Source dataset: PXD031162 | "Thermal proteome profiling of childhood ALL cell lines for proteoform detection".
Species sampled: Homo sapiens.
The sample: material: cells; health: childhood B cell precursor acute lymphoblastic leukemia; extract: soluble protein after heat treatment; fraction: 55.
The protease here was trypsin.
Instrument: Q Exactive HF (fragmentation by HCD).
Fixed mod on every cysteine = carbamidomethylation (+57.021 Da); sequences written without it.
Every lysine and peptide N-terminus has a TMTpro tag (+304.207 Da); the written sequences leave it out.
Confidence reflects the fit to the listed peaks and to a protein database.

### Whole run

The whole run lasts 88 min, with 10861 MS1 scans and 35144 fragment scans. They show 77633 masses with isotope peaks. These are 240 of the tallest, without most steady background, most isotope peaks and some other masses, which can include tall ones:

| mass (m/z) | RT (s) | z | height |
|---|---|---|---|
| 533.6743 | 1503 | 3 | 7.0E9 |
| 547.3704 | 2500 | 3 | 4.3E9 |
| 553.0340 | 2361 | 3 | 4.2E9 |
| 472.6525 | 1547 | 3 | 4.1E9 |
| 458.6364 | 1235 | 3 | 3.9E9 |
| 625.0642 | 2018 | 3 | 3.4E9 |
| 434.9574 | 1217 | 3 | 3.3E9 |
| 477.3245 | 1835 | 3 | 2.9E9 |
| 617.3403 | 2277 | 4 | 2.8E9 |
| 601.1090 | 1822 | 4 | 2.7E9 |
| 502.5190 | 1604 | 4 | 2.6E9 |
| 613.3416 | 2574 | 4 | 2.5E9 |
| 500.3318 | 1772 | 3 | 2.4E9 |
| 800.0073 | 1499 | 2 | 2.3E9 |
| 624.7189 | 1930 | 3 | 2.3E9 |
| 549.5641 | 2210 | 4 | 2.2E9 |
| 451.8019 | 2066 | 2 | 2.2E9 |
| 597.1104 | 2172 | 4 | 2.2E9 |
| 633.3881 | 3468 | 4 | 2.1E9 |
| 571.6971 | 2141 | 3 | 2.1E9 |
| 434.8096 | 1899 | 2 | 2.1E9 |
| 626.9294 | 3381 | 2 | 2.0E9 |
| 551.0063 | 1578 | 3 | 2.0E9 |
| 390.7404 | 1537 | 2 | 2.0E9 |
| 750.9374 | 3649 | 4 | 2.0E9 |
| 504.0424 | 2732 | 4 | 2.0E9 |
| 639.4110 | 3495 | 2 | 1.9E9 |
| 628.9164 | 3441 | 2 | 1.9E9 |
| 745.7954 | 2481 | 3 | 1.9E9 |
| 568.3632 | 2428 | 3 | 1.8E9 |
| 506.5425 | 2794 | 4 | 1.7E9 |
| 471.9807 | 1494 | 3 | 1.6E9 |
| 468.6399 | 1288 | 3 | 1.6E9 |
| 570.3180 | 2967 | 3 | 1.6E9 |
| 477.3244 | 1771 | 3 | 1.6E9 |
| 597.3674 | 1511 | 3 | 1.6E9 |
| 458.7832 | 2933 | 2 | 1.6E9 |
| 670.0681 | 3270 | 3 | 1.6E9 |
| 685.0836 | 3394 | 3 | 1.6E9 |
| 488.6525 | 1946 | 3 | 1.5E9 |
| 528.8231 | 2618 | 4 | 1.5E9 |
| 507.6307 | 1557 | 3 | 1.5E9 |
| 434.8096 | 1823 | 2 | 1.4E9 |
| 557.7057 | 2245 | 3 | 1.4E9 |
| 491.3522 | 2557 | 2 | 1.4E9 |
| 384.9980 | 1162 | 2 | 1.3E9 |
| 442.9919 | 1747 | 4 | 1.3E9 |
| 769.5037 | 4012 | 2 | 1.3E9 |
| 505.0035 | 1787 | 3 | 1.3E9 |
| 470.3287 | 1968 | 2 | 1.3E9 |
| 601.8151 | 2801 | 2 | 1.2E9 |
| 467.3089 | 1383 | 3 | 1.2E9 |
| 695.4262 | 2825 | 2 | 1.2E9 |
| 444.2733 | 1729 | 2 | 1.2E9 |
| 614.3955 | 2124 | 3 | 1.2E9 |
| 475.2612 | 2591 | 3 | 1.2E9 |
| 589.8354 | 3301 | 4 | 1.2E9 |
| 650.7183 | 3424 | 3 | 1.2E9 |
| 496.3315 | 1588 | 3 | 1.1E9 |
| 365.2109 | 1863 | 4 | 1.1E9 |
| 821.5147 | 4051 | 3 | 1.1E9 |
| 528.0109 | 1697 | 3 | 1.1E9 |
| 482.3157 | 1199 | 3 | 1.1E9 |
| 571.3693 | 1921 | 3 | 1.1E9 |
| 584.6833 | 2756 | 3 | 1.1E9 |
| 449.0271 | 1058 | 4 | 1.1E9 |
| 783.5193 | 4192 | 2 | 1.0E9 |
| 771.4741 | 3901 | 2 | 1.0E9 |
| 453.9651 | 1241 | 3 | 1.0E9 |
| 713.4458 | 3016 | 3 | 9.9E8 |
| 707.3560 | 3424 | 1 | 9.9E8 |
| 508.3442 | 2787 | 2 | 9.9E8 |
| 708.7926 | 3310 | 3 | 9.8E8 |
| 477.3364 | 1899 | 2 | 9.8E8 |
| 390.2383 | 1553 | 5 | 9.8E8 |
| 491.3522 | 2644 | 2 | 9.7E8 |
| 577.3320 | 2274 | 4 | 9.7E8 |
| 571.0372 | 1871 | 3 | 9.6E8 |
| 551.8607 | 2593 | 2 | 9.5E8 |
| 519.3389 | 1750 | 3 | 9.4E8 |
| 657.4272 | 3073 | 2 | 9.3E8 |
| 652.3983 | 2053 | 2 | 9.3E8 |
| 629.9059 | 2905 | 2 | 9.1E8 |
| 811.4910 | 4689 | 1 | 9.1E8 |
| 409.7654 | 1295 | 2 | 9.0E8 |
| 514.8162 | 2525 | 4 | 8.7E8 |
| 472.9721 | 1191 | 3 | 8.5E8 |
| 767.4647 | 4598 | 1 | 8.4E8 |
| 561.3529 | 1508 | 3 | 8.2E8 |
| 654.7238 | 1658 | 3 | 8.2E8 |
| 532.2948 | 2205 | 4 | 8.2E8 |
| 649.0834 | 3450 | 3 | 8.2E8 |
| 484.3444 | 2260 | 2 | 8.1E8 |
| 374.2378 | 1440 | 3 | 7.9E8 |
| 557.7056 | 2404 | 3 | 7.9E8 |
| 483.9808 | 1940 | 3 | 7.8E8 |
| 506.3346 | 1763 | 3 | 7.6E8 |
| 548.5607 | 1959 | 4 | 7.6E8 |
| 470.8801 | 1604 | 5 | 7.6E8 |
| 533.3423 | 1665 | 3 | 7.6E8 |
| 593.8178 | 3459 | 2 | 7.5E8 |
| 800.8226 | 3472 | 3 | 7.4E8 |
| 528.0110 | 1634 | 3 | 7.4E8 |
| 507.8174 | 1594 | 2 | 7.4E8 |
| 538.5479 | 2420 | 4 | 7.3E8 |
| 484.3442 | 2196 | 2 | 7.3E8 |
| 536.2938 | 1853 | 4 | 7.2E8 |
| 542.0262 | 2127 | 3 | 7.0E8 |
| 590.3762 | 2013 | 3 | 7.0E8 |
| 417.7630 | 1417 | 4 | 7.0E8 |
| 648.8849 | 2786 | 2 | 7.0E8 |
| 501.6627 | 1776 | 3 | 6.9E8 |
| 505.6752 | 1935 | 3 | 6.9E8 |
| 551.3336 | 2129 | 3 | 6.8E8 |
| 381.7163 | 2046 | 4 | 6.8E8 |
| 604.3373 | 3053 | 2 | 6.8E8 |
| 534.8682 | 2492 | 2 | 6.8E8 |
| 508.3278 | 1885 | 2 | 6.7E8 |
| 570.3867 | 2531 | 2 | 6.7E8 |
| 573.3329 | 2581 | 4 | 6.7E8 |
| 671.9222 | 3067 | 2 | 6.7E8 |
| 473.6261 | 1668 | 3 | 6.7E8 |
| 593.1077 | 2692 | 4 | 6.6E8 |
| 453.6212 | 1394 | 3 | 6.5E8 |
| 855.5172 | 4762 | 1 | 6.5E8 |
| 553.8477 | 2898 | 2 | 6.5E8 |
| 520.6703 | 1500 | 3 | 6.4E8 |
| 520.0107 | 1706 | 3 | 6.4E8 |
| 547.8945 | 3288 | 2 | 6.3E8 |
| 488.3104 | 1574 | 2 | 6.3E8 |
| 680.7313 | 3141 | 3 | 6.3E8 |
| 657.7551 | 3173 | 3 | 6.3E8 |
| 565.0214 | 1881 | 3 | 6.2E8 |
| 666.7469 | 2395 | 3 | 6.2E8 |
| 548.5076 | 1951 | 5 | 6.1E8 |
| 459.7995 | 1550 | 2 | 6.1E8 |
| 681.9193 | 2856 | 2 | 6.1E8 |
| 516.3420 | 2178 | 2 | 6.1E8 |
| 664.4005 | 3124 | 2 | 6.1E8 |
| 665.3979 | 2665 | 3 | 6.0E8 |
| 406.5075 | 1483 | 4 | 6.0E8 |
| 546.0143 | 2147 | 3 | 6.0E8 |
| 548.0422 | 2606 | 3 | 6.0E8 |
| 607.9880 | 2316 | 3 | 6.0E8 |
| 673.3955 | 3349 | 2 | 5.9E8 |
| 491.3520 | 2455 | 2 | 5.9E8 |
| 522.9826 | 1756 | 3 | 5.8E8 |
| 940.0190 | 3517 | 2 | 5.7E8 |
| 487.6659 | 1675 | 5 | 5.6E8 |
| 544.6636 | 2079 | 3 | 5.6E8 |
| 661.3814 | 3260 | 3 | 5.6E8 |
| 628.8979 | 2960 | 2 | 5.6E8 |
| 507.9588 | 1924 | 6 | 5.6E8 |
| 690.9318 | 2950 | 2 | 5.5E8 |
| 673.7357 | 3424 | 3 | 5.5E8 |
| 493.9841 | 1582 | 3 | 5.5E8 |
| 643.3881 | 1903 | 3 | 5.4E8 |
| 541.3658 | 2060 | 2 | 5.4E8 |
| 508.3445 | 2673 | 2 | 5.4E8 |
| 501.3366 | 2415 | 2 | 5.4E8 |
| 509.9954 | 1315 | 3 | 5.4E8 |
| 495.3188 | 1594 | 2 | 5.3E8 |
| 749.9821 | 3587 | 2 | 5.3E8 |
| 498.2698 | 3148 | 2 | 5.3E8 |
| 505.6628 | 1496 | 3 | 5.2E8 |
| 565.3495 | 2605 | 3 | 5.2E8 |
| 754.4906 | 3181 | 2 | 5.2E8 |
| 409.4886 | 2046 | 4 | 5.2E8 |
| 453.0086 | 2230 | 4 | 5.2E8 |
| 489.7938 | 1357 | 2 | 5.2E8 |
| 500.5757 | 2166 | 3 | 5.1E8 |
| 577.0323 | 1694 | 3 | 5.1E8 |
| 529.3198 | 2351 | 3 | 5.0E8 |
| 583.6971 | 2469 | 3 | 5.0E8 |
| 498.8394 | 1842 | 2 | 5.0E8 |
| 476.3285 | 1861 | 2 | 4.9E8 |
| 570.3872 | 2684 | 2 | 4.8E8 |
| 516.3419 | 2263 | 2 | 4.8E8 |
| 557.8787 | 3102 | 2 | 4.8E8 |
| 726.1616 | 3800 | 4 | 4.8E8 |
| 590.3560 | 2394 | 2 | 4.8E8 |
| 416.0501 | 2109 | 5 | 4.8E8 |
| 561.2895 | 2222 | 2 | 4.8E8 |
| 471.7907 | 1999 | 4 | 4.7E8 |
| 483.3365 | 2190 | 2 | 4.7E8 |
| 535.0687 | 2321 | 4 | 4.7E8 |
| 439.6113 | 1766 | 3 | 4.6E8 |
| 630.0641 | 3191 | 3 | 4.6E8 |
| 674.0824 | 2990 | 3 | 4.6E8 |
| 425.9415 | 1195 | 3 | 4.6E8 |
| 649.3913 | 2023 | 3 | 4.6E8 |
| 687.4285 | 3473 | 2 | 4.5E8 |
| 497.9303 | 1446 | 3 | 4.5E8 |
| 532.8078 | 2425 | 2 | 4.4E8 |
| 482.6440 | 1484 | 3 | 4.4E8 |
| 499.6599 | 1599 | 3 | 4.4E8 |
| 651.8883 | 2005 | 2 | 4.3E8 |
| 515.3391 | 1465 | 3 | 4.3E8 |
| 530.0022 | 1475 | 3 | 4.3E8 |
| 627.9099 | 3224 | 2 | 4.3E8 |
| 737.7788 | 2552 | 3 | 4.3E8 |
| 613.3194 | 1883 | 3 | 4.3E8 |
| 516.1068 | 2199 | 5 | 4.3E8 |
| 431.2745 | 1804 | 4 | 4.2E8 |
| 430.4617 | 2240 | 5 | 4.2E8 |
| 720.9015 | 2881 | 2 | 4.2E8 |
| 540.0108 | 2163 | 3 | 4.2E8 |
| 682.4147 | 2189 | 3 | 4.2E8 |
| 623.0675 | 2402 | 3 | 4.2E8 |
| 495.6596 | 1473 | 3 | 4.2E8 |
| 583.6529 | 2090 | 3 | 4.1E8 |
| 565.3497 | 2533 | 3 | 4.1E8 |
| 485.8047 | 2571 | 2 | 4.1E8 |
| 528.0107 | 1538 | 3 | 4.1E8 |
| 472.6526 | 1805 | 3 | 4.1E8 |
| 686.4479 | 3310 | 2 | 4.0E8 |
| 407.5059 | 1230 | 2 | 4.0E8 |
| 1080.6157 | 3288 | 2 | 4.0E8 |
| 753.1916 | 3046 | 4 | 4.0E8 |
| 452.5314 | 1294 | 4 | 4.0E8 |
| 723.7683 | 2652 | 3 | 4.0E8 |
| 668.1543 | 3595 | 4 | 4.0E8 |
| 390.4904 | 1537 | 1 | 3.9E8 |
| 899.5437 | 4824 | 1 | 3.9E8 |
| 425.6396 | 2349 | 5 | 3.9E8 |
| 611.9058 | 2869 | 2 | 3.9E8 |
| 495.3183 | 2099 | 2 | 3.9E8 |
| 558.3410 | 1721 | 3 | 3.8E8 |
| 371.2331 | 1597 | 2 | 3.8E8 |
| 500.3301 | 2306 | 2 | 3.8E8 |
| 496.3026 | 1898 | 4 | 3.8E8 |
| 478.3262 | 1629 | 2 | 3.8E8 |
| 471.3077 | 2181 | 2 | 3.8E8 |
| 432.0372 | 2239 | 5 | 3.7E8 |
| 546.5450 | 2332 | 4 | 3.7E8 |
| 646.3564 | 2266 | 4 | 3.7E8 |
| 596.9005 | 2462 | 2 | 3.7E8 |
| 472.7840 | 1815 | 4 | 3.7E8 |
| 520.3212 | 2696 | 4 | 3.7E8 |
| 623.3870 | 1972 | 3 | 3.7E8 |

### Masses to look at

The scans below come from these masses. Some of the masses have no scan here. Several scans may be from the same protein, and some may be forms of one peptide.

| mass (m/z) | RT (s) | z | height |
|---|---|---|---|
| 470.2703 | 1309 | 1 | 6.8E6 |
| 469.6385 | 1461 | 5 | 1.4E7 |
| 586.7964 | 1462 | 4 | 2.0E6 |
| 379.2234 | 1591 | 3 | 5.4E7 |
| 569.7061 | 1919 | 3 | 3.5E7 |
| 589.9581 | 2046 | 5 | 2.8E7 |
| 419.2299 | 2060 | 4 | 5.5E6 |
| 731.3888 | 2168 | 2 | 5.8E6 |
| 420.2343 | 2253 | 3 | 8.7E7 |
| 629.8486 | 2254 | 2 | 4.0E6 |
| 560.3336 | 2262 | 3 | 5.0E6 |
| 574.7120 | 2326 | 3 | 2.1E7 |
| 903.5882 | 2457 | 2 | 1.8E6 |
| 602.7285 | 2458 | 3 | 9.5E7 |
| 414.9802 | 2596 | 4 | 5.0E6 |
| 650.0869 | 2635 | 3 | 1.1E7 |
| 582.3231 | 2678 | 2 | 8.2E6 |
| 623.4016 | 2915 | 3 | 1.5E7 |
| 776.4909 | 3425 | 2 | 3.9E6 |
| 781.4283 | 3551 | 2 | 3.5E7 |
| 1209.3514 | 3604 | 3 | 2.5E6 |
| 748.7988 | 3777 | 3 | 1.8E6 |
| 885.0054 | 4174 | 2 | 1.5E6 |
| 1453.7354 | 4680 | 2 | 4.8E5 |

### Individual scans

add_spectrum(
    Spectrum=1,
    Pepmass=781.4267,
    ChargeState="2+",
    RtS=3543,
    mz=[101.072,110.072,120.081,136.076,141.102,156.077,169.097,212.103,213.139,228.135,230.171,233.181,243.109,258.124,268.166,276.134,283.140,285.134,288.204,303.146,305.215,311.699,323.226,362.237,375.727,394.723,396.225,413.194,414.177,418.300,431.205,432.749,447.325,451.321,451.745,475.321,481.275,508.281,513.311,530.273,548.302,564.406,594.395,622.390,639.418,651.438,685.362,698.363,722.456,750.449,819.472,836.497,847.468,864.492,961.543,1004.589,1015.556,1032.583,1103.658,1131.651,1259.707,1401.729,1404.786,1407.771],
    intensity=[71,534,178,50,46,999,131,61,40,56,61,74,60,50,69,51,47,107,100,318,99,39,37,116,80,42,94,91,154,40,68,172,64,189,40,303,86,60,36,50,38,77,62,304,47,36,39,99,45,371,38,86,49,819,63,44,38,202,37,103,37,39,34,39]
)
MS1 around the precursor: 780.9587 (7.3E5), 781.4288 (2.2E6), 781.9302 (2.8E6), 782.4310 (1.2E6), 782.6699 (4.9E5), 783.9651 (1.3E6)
First choice: GLFQNPAVQFH
Confidence: 99%
Could also be: none
Fragment annotation: 101.072 Q immonium, 110.072 H immonium, 120.081 F immonium, 141.102 internal-PA-28, 156.077 y1, 169.097 internal-PA, 212.103 internal-NP, 228.135 internal-VQ, 243.109 internal-QN, 268.166 internal-PAV, 276.134 internal-FQ, 283.140 internal-NPA, 285.134 y2-18, 303.146 y2, 305.215 intact tag, 362.237 b1, 396.225 internal-PAVQ, 413.194 y3-18, 414.177 y3-17, 431.205 y3, 447.325 a2, 475.321 b2, 530.273 y4, 594.395 a3, 622.390 b3, 698.363 y6, 722.456 a4, 750.449 b4, 836.497 a5, 847.468 b5-17, 864.492 b5, 961.543 b6, 1004.589 a7, 1015.556 b7-17, 1032.583 b7, 1103.658 a8, 1131.651 b8, 1259.707 b9

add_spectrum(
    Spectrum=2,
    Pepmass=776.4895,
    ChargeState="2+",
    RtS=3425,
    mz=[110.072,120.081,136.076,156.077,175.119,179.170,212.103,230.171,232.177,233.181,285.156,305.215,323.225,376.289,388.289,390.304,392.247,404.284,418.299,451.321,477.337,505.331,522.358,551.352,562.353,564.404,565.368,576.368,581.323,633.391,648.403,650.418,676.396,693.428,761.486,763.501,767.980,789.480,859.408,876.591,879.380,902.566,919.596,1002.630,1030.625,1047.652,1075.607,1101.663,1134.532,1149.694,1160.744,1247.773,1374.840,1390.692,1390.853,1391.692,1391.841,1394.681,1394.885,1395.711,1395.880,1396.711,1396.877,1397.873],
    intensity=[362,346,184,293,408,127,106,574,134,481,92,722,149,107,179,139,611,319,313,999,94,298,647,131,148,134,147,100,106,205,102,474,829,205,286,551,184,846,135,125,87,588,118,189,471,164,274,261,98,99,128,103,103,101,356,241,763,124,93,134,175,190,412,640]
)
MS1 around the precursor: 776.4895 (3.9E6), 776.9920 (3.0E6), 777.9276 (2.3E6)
First choice: SLGNILQAK
Confidence: 99%
Could also be: none
Fragment annotation: 285.156 internal-LGN, 305.215 intact tag, 392.247 b1, 451.321 y1, 477.337 a2, 505.331 b2, 522.358 y2, 562.353 b3, 633.391 y3-17, 648.403 a4, 650.418 y3, 676.396 b4, 761.486 a5, 763.501 y4, 767.980 parent-17^2+, 789.480 b5, 876.591 y5, 902.566 b6, 1002.630 a7, 1030.625 b7, 1047.652 y7, 1101.663 b8, 1160.744 y8

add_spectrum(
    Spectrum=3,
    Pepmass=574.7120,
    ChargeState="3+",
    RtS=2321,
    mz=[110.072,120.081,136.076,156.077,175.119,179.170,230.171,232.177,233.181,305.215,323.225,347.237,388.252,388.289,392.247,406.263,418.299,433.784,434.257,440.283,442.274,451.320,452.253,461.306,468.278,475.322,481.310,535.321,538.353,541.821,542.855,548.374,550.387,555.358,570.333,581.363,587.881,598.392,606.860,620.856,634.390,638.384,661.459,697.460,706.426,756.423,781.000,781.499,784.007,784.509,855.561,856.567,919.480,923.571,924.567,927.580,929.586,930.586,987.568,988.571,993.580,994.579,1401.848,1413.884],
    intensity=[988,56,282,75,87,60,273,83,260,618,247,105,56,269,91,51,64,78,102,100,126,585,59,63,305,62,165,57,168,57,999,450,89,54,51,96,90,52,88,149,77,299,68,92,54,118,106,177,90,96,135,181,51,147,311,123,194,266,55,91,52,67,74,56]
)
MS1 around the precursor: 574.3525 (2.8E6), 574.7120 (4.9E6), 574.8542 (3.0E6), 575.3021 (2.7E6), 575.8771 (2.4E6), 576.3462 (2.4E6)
First choice: EKPPLPK selected as M+1
Confidence: 70%
Could also be: anything else [30%]
Fragment annotation: 305.215 intact tag, 406.263 a1, 433.784 b2^2+, 434.257 b1, 451.320 y1, 548.374 y2, 661.459 y3, 855.561 y5, 856.567 y5 M+1

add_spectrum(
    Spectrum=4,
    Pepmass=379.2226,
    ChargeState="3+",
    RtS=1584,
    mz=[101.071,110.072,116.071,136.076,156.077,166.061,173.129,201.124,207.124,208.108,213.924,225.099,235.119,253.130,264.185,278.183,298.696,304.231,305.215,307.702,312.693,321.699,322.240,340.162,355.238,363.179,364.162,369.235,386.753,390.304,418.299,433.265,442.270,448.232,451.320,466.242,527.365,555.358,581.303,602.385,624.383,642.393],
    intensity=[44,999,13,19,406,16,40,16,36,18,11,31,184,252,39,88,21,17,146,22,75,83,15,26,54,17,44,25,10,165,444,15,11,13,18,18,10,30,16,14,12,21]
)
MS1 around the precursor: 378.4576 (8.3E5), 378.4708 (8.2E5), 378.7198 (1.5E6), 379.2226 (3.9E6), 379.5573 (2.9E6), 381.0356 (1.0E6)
First choice: LHSLQPH
Confidence: 95%
Could also be: none
Fragment annotation: 101.071 Q immonium, 110.072 H immonium, 156.077 y1, 173.129 internal-SL-28, 201.124 internal-SL, 225.099 internal-HS, 235.119 y2-18, 253.130 y2, 278.183 b2^2+, 305.215 intact tag, 312.693 b3-18^2+, 321.699 b3^2+, 363.179 y3-18, 364.162 y3-17, 369.235 b4-18^2+, 390.304 a1, 418.299 b1, 433.265 b5-18^2+, 442.270 b5^2+, 466.242 internal-HSLQ, 527.365 a2, 555.358 b2, 581.303 y5, 624.383 b3-18, 642.393 b3

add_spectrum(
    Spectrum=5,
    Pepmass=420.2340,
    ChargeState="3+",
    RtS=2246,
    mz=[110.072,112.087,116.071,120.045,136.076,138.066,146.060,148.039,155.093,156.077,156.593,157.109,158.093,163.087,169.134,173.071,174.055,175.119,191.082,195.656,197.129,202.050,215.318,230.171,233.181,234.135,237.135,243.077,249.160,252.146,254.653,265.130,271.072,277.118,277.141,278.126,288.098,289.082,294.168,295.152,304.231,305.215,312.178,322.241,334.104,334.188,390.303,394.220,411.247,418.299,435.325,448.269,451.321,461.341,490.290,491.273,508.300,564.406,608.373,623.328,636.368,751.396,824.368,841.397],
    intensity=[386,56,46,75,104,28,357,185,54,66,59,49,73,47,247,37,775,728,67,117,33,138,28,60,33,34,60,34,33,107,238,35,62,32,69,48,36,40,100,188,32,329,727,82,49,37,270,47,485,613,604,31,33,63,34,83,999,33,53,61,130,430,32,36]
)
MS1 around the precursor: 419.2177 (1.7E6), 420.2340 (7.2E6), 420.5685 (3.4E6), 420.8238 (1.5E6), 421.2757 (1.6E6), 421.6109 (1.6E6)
First choice: IW(diox)DPVHR
Confidence: 90%
Could also be: none
Fragment annotation: 110.072 H immonium, 112.087 R-17 immonium, 156.593 y2^2+, 157.109 y1-18, 158.093 y1-17, 169.134 internal-PV-28, 175.119 y1, 197.129 internal-PV, 237.135 internal-VH, 254.653 y4^2+, 294.168 y2-18, 295.152 y2-17, 305.215 intact tag, 312.178 y2, 334.104 internal-W(diox)D, 334.188 internal-PVH, 390.303 a1, 394.220 y3-17, 411.247 y3, 418.299 b1, 490.290 y4-18, 491.273 y4-17, 508.300 y4, 608.373 a2, 623.328 y5, 636.368 b2, 751.396 b3, 824.368 y6-17, 841.397 y6

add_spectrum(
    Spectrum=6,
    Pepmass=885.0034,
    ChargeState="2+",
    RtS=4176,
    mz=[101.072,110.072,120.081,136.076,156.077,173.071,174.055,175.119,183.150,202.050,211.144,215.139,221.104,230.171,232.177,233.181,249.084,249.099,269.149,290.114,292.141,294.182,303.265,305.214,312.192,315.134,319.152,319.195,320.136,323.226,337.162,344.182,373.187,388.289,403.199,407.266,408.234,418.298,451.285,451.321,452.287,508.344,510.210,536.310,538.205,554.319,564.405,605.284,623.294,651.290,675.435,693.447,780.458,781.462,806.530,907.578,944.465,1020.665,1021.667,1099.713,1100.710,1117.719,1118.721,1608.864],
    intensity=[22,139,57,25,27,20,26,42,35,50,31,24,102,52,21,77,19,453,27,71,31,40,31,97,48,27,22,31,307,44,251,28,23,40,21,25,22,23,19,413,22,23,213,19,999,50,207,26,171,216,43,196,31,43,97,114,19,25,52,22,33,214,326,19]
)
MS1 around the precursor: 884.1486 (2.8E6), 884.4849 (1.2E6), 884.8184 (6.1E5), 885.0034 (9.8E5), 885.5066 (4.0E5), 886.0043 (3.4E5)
First choice: none found

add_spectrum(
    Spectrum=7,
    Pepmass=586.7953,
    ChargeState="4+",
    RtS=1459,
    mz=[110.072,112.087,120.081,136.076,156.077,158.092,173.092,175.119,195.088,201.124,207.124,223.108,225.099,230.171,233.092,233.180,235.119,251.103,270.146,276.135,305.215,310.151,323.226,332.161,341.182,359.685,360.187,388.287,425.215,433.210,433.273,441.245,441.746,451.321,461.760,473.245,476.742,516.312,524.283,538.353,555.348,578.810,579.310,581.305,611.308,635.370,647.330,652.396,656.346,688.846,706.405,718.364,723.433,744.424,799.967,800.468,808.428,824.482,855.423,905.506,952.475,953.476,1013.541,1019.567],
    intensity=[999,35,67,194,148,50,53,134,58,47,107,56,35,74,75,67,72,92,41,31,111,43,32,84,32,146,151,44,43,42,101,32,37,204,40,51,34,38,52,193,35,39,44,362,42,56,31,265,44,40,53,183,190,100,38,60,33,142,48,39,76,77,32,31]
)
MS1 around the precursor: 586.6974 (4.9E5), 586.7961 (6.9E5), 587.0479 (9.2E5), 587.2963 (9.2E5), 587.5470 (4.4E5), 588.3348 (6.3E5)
First choice: QM(ox)LDHFQATPHHGVYSR
Confidence: 99%
Could also be: none
Fragment annotation: 110.072 H immonium, 112.087 R-17 immonium, 120.081 F immonium, 136.076 Y immonium, 158.092 y1-17, 173.092 internal-AT, 175.119 y1, 195.088 internal-HG, 207.124 internal-PH-28, 223.108 internal-YS-28, 233.092 internal-YS-18, 235.119 internal-PH, 251.103 internal-YS, 270.146 internal-ATP, 276.135 internal-FQ, 305.215 intact tag, 359.685 y6^2+, 425.215 y3, 433.273 b1, 473.245 b5^2+, 476.742 y8^2+, 516.312 b2-64, 524.283 y4, 581.305 y5, 718.364 y6, 744.424 b4-64, 808.428 b4, 855.423 y7, 952.475 y8, 953.476 y8 M+1

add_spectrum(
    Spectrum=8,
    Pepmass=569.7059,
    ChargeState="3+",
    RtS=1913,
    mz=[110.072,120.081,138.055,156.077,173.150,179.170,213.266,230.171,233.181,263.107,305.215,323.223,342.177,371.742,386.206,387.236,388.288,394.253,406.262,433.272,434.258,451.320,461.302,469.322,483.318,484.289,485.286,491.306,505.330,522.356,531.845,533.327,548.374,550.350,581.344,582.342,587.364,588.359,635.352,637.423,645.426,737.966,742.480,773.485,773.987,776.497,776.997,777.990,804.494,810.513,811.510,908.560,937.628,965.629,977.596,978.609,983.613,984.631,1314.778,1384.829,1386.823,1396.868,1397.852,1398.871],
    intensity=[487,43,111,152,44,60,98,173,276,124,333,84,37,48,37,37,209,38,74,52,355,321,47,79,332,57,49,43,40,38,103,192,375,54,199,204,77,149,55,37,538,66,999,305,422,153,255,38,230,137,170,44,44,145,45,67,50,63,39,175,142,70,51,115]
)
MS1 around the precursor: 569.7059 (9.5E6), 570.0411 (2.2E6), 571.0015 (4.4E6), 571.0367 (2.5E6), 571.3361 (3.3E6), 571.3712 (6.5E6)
First choice: EVKPPPK
Confidence: 99%
Could also be: none
Fragment annotation: 305.215 intact tag, 371.742 y4^2+, 406.262 a1, 434.258 b1, 451.320 y1, 483.318 b3^2+, 505.330 a2, 531.845 b4^2+, 533.327 b2, 548.374 y2, 637.423 y6^2+, 645.426 y3, 742.480 y4, 937.628 a3, 965.629 b3

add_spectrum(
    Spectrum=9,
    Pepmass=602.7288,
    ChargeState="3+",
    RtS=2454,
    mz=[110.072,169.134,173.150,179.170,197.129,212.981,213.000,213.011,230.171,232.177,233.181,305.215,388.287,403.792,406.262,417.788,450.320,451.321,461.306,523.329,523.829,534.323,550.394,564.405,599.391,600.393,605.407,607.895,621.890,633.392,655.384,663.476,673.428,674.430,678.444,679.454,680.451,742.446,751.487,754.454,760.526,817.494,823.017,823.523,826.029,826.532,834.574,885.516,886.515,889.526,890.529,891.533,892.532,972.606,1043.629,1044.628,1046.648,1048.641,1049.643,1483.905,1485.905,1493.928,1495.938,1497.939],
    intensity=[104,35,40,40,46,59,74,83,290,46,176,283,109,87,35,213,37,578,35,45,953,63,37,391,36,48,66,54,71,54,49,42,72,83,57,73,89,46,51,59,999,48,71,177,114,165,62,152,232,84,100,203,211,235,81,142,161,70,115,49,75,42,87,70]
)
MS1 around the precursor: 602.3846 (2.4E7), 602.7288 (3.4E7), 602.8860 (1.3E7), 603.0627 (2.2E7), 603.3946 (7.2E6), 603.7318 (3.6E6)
First choice: PKPDPVLK
Confidence: 99%
Could also be: none
Fragment annotation: 169.134 internal-PV-28, 197.129 internal-PV, 305.215 intact tag, 417.788 b2^2+, 451.321 y1, 523.829 b4^2+, 564.405 y2, 621.890 b6^2+, 663.476 y3, 742.446 internal-KPDP, 760.526 y4, 834.574 b2, 972.606 y6, 1046.648 b4

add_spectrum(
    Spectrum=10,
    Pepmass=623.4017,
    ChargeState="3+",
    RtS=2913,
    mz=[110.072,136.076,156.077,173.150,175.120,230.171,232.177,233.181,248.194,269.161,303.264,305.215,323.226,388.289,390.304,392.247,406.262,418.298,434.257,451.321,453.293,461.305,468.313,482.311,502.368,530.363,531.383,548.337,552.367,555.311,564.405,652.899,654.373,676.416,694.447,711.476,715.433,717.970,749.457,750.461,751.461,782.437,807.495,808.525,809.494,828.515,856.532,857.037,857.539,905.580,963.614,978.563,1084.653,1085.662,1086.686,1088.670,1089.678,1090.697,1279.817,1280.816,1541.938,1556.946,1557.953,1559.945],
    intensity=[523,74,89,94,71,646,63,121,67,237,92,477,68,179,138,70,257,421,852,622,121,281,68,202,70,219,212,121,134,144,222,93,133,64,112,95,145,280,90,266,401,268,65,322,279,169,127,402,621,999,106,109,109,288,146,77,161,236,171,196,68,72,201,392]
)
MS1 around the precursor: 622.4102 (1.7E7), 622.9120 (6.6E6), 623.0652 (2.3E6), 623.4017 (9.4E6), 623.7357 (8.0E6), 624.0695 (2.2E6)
First choice: EPKPPFLK
Confidence: 99%
Could also be: none
Fragment annotation: 305.215 intact tag, 406.262 a1, 434.257 b1, 451.321 y1, 453.293 y5^2+, 482.311 b3^2+, 564.405 y2, 652.899 b6^2+, 694.447 y3-17, 711.476 y3, 717.970 y7^2+, 808.525 y4, 905.580 y5, 963.614 b3

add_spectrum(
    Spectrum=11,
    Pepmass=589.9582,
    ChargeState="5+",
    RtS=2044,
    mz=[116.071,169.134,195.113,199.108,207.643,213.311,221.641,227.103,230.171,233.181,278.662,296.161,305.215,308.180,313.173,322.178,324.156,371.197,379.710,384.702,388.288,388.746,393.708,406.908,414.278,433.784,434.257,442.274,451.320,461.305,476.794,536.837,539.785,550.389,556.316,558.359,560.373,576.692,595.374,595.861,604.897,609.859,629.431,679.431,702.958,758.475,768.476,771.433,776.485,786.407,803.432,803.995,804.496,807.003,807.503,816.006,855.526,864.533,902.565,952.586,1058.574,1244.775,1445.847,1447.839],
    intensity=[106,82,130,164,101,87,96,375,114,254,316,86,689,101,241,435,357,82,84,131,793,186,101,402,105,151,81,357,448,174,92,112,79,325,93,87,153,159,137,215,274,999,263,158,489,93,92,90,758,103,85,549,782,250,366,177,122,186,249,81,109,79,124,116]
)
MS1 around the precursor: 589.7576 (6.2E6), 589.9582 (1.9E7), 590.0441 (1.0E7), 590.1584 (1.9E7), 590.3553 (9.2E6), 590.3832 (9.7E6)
First choice: HNSE(me)KPPEPVKPEVK
Confidence: 90%
Could also be: none
Fragment annotation: 195.113 internal-PP, 199.108 internal-PE-28, 221.641 b1^2+, 227.103 internal-PE, 278.662 b2^2+, 305.215 intact tag, 313.173 b3-18^2+, 322.178 b3^2+, 324.156 internal-PPE, 384.702 b4-18^2+, 388.746 y4^2+, 393.708 b4^2+, 406.908 b5^3+, 414.278 a1, 442.274 b1, 451.320 y1, 550.389 y2, 556.316 b2, 576.692 y10^3+, 604.897 y5^2+, 609.859 b5^2+, 629.431 internal-PVK, 679.431 y3, 702.958 y7^2+, 758.475 y4-18, 768.476 y12^3+, 771.433 b8^2+, 776.485 y4, 786.407 b4, 807.003 y9-18^2+, 807.503 y9-18^2+ M+1, 816.006 y9^2+, 855.526 y10-18^2+, 864.533 y10^2+, 952.586 internal-PPEPVK

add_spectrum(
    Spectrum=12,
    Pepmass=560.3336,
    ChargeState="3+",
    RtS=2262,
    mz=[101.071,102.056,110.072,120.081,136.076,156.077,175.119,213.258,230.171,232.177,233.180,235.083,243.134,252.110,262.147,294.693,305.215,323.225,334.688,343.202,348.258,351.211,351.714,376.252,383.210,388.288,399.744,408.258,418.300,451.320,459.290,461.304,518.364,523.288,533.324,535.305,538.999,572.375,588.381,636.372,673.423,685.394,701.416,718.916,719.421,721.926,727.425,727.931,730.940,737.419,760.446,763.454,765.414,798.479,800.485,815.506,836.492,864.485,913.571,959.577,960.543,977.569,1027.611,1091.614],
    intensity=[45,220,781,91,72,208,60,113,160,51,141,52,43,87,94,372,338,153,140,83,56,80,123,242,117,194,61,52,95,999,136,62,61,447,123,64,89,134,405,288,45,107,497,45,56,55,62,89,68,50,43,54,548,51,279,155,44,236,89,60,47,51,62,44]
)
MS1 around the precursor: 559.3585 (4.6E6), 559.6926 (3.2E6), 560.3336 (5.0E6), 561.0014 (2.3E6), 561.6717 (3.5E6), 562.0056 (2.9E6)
First choice: AM(ox)IEVINHK
Confidence: 99%
Could also be: none
Fragment annotation: 102.056 E immonium, 110.072 H immonium, 243.134 internal-IE, 252.110 internal-NH, 294.693 y2^2+, 305.215 intact tag, 343.202 y3-17^2+, 348.258 a1, 351.714 y3^2+, 376.252 b1, 399.744 y4-17^2+, 408.258 y4^2+, 451.320 y1, 459.290 b2-64, 523.288 b2, 538.999 parent-64^3+, 572.375 b3-64, 588.381 y2, 636.372 b3, 685.394 y3-17, 701.416 b4-64, 737.419 a4, 765.414 b4, 798.479 y4-17, 800.485 b5-64, 815.506 y4, 836.492 a5, 864.485 b5, 913.571 b6-64, 977.569 b6, 1027.611 b7-64, 1091.614 b7

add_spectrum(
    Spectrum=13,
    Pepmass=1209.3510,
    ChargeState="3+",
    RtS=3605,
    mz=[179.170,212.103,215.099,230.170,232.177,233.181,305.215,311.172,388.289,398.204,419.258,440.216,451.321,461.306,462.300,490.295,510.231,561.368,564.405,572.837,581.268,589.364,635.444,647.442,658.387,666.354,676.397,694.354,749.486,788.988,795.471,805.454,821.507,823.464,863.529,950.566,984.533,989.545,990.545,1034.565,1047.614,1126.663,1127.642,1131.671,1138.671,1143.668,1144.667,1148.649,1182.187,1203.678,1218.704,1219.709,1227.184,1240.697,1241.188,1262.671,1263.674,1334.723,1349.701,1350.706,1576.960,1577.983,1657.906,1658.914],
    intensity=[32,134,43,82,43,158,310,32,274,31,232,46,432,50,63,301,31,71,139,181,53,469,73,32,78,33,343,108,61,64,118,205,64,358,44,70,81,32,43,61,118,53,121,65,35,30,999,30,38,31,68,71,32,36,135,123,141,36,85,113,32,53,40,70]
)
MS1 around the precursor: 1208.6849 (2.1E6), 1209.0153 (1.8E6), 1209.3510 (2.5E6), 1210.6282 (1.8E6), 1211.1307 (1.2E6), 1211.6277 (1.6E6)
First choice: NAVSFPNLDSPNVSSTLKPPSNNAIK selected as M+2
Confidence: 75%
Could also be: NAVSFPNLDSPN(deam)VSSTLKPPSNNAIK selected as M+1 [25%]
Fragment annotation under the best match: 212.103 internal-PN, 305.215 intact tag, 311.172 internal-PNV, 398.204 internal-SPNV, 419.258 b1, 440.216 internal-PNLD, 451.321 y1, 462.300 a2, 490.295 b2, 510.231 internal-PPSNN, 561.368 a3, 564.405 y2, 572.837 y8^2+, 581.268 internal-PPSNNA, 589.364 b3, 635.444 y3, 647.442 internal-TLK, 658.387 b4-18, 676.397 b4, 749.486 y4, 788.988 y9^2+, 795.471 a5, 805.454 b5-18, 823.464 b5, 863.529 y5, 950.566 y6, 1034.565 b7, 1047.614 y7, 1126.663 y8-18, 1127.642 y8-17, 1144.667 y8, 1240.697 b18^2+, 1262.671 b9, 1263.674 b9 M+1, 1349.701 b10, 1350.706 b10 M+1, 1576.960 y9

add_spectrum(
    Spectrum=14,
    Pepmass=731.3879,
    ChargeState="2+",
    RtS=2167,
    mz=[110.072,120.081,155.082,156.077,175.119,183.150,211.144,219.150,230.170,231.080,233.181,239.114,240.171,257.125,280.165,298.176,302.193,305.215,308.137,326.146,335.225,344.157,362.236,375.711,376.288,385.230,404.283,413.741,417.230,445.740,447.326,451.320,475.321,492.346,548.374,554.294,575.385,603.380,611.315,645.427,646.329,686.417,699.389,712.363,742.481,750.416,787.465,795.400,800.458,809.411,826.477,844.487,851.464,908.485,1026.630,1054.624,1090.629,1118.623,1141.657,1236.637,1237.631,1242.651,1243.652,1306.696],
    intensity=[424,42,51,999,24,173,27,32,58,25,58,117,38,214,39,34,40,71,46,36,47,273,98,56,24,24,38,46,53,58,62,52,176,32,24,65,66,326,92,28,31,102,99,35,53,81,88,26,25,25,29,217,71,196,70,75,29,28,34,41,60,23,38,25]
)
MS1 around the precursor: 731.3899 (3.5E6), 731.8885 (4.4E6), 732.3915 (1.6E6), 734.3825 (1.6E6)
First choice: GLQM(ox)TGPISTH
Confidence: 99%
Could also be: none
Fragment annotation: 110.072 H immonium, 155.082 internal-GP, 156.077 y1, 183.150 internal-PI-28, 211.144 internal-PI, 239.114 y2-18, 257.125 y2, 280.165 internal-PIS-18, 298.176 internal-PIS, 305.215 intact tag, 326.146 y3-18, 344.157 y3, 362.236 b1, 447.326 a2, 475.321 b2, 554.294 y5, 575.385 a3, 603.380 b3, 611.315 y6, 686.417 b4-64, 699.389 parent-64^2+, 712.363 y7, 750.416 b4, 787.465 b5-64, 795.400 y8-64, 844.487 b6-64, 851.464 b5, 908.485 b6, 1054.624 b8-64, 1090.629 a8, 1118.623 b8, 1141.657 b9-64, 1306.696 b10

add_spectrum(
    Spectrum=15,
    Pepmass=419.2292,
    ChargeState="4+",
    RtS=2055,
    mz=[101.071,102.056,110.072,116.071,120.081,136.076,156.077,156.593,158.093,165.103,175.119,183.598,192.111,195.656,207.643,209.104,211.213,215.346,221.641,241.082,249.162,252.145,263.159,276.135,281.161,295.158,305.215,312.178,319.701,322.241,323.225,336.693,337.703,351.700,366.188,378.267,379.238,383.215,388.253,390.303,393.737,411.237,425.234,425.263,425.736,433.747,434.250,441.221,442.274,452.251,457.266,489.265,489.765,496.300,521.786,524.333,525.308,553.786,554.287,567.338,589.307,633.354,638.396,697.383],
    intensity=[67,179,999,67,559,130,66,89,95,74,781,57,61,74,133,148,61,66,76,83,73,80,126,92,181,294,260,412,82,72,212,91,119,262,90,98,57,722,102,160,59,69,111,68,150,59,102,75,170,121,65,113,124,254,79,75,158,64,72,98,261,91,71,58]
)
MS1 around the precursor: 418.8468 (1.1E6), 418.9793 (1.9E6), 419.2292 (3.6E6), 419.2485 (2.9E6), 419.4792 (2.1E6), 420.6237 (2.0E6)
First choice: M(ox)HLFQEAIAHR selected as M+1
Confidence: 99%
Could also be: none
Fragment annotation: 101.071 Q immonium, 102.056 E immonium, 110.072 H immonium, 120.081 F immonium, 156.593 y2^2+, 158.093 y1-17, 175.119 y1, 183.598 y3-17^2+, 192.111 y3^2+, 209.104 internal-AH, 276.135 internal-FQ, 295.158 b2^2+, 305.215 intact tag, 312.178 y2, 351.700 b3^2+, 366.188 y3-17, 383.215 y3, 425.234 b4^2+, 425.736 b4^2+ M+1, 452.251 b1, 489.265 b5^2+, 489.765 b5^2+ M+1, 496.300 y4, 525.308 b2-64, 553.786 b6^2+, 554.287 b6^2+ M+1, 567.338 y5, 589.307 b2, 638.396 b3-64

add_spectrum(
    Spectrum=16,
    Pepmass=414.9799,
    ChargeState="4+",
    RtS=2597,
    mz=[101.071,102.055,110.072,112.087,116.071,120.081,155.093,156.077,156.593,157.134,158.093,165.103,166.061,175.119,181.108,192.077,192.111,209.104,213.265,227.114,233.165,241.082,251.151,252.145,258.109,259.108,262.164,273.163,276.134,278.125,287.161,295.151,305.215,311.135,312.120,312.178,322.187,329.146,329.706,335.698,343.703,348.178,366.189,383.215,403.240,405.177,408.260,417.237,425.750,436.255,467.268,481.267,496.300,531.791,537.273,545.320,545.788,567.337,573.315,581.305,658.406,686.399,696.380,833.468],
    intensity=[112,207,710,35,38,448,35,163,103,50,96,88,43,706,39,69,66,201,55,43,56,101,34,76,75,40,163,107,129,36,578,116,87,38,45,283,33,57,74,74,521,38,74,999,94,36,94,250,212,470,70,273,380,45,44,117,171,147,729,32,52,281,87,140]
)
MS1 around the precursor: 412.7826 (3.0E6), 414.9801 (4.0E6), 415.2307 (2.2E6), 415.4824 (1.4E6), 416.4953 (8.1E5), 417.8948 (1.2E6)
First choice: MHLFQEAIAHR
Confidence: 99%
Could also be: none
Fragment annotation: 101.071 Q immonium, 102.055 E immonium, 110.072 H immonium, 112.087 R-17 immonium, 120.081 F immonium, 156.593 y2^2+, 158.093 y1-17, 175.119 y1, 181.108 internal-AH-28, 192.111 y3^2+, 209.104 internal-AH, 251.151 internal-HL, 258.109 internal-QE, 276.134 internal-FQ, 287.161 b2^2+, 295.151 y2-17, 305.215 intact tag, 311.135 internal-QEA-18, 312.178 y2, 322.187 internal-IAH, 329.146 internal-QEA, 343.703 b3^2+, 366.189 y3-17, 383.215 y3, 405.177 internal-FQE, 408.260 a1, 417.237 b4^2+, 436.255 b1, 481.267 b5^2+, 496.300 y4, 537.273 b6-17^2+, 545.320 a2, 545.788 b6^2+, 567.337 y5, 573.315 b2, 581.305 b7^2+, 658.406 a3, 686.399 b3, 696.380 y6, 833.468 b4

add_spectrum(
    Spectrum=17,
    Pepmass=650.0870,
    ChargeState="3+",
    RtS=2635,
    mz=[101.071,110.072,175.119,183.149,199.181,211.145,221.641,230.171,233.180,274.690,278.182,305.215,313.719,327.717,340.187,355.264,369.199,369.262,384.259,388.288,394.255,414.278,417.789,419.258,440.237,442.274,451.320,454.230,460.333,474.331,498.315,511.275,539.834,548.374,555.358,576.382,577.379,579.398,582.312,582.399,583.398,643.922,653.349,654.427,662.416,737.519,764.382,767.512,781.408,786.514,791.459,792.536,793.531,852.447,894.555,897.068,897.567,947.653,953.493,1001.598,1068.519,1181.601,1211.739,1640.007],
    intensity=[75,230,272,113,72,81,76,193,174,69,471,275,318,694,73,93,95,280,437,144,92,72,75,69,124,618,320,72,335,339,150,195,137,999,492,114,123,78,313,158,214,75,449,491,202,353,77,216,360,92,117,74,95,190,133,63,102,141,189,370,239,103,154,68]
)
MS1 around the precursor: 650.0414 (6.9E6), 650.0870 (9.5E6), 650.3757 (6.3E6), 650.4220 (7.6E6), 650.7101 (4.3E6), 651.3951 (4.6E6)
First choice: KPIPLENPK
Confidence: 99%
Could also be: none
Fragment annotation: 274.690 y2^2+, 305.215 intact tag, 340.187 internal-PLE, 369.262 b1^2+, 417.789 b2^2+, 451.320 y1, 454.230 internal-PLEN, 474.331 b3^2+, 548.374 y2, 579.398 b5^2+, 643.922 b6^2+, 662.416 y3, 737.519 b1, 791.459 y4, 947.653 b3, 1001.598 y6, 1211.739 y8

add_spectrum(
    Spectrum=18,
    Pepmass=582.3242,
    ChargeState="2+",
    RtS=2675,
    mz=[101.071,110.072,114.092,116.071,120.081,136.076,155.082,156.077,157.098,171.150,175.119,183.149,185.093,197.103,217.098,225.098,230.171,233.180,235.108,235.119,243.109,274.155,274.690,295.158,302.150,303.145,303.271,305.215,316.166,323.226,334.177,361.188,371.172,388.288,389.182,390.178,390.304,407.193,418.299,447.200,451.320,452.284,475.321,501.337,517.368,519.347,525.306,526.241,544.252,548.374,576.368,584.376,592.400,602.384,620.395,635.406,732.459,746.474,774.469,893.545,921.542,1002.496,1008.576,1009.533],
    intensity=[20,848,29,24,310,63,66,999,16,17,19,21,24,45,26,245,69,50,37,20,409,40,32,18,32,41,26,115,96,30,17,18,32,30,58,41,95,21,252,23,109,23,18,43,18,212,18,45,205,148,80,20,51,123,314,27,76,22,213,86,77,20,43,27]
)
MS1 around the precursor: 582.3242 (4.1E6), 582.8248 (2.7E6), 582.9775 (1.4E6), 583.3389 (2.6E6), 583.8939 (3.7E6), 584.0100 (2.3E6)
First choice: LTTPGFSH
Confidence: 99%
Could also be: none
Fragment annotation: 110.072 H immonium, 120.081 F immonium, 155.082 internal-PG, 156.077 y1, 217.098 internal-FS-18, 225.098 y2-18, 235.108 internal-FS, 243.109 y2, 302.150 internal-PGF, 305.215 intact tag, 389.182 internal-PGFS, 390.178 y3, 390.304 a1, 418.299 b1, 447.200 y4, 501.337 b2-18, 519.347 b2, 526.241 y5-18, 544.252 y5, 592.400 a3, 602.384 b3-18, 620.395 b3, 746.474 a5, 774.469 b5, 893.545 a6, 921.542 b6, 1008.576 b7

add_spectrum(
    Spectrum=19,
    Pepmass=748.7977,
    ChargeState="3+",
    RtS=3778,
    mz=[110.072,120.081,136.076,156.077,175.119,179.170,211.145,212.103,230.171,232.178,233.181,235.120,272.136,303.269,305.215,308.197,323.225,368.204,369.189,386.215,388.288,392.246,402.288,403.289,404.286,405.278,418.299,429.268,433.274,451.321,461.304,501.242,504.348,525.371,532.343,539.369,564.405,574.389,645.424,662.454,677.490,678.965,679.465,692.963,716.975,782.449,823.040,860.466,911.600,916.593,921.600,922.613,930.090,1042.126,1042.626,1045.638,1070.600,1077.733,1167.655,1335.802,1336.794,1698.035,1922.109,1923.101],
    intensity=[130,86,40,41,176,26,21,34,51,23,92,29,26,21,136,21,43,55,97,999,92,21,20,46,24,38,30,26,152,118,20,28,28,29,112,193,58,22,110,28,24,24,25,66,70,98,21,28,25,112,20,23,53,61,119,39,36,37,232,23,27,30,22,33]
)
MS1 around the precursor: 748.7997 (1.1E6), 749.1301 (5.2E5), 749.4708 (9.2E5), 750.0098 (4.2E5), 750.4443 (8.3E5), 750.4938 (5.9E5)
First choice: QVIKPPLIFVDPNR
Confidence: 99%
Could also be: none
Fragment annotation: 120.081 F immonium, 175.119 y1, 211.145 internal-PL, 212.103 internal-PN, 272.136 y2-17, 305.215 intact tag, 308.197 internal-PPL, 368.204 y3-18, 369.189 y3-17, 386.215 y3, 405.278 a1, 433.274 b1, 501.242 y4, 504.348 a2, 532.343 b2, 539.369 b4^2+, 645.424 b3, 692.963 b7^2+, 823.040 b9^2+, 860.466 y7, 930.090 b11^2+, 1070.600 y9, 1077.733 b4, 1167.655 y10

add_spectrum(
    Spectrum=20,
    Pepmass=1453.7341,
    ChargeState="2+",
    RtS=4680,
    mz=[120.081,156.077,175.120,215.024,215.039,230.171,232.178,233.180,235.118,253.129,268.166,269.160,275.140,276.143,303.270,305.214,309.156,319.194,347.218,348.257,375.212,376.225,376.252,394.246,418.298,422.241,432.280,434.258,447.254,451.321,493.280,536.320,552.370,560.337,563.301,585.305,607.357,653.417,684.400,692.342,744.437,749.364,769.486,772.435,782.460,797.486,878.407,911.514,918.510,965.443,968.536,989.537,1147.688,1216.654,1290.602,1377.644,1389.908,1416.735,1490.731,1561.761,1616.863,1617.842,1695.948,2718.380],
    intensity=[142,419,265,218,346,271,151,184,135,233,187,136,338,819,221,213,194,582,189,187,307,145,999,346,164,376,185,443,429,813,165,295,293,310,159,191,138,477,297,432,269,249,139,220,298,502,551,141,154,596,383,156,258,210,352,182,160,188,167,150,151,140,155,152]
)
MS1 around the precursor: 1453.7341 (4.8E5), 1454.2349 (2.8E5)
First choice: EEEGESPLDSLAETFWETTK
Confidence: 99%
Could also be: none
Fragment annotation: 120.081 F immonium, 305.214 intact tag, 434.258 b1, 451.321 y1, 552.370 y2, 563.301 b2, 653.417 y3, 692.342 b3, 749.364 b4, 782.460 y4, 878.407 b5, 965.443 b6, 968.536 y5, 1216.654 y7, 1290.602 b9, 1377.644 b10, 1416.735 y9, 1490.731 b11, 1561.761 b12, 1616.863 y11

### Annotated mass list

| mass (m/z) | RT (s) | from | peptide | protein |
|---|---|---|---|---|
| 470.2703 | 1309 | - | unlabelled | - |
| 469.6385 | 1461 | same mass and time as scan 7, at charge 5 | QM(ox)LDHFQATPHHGVYSR | DPP9 |
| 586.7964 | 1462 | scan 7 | QM(ox)LDHFQATPHHGVYSR | DPP9 |
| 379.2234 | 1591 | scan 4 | LHSLQPH | DYNC1H1 |
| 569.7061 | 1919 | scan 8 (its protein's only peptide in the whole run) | EVKPPPK | MED12 (rests on one peptide) |
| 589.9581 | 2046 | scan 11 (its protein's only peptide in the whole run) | HNSE(me)KPPEPVKPEVK | CHORDC1 (rests on one peptide) |
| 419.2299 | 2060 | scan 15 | M(ox)HLFQEAIAHR selected as M+1 | DEPDC5 |
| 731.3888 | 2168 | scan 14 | GLQM(ox)TGPISTH | DEPDC5 |
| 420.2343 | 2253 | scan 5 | IW(diox)DPVHR | TPP2 |
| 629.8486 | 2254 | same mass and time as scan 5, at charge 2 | IW(diox)DPVHR | TPP2 |
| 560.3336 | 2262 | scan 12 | AM(ox)IEVINHK | TPP2 |
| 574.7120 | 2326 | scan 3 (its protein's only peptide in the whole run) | EKPPLPK selected as M+1 (uncertain) | NPAT, if the peptide is right (rests on one peptide) |
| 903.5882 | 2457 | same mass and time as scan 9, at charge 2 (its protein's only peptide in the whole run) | PKPDPVLK | EIF4G3 (rests on one peptide) |
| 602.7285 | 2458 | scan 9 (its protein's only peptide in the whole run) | PKPDPVLK | EIF4G3 (rests on one peptide) |
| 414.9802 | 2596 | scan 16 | MHLFQEAIAHR | DEPDC5 |
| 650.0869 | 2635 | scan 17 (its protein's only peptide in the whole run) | KPIPLENPK | NOC3L (rests on one peptide) |
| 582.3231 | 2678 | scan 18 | LTTPGFSH | DPP9 |
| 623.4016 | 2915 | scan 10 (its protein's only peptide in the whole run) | EPKPPFLK | FYB1 (rests on one peptide) |
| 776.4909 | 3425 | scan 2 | SLGNILQAK | TCOF1 |
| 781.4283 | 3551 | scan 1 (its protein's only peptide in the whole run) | GLFQNPAVQFH | FLAD1 (rests on one peptide) |
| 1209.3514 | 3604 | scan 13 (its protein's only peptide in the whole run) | NAVSFPNLDSPNVSSTLKPPSNNAIK selected as M+2 (uncertain) | NPAT (rests on one peptide) |
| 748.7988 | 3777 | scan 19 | QVIKPPLIFVDPNR | TCOF1 |
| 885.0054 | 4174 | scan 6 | unlabelled | - |
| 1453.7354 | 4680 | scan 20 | EEEGESPLDSLAETFWETTK | TPP2 |

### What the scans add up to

- Scans 2 and 19: 2 peptides of Treacle protein (TCOF1, Q13428). These scans cover residues 571-579 and 953-966 of its 1488 residues.
- Scans 5, 12 and 20: 3 peptides of Tripeptidyl-peptidase 2 (TPP2, P29144). These scans cover residues 137-143, 313-321 and 1153-1172 of its 1249 residues.
- Scans 7 and 18: 2 peptides of Dipeptidyl peptidase 9 (DPP9, Q86TI2). These scans cover residues 107-123 and 541-548 of its 863 residues.
- Scans 14, 15 and 16: 2 peptides of GATOR1 complex protein DEPDC5 (DEPDC5, O75140). These scans cover residues 1014-1024 and 1469-1479 of its 1603 residues.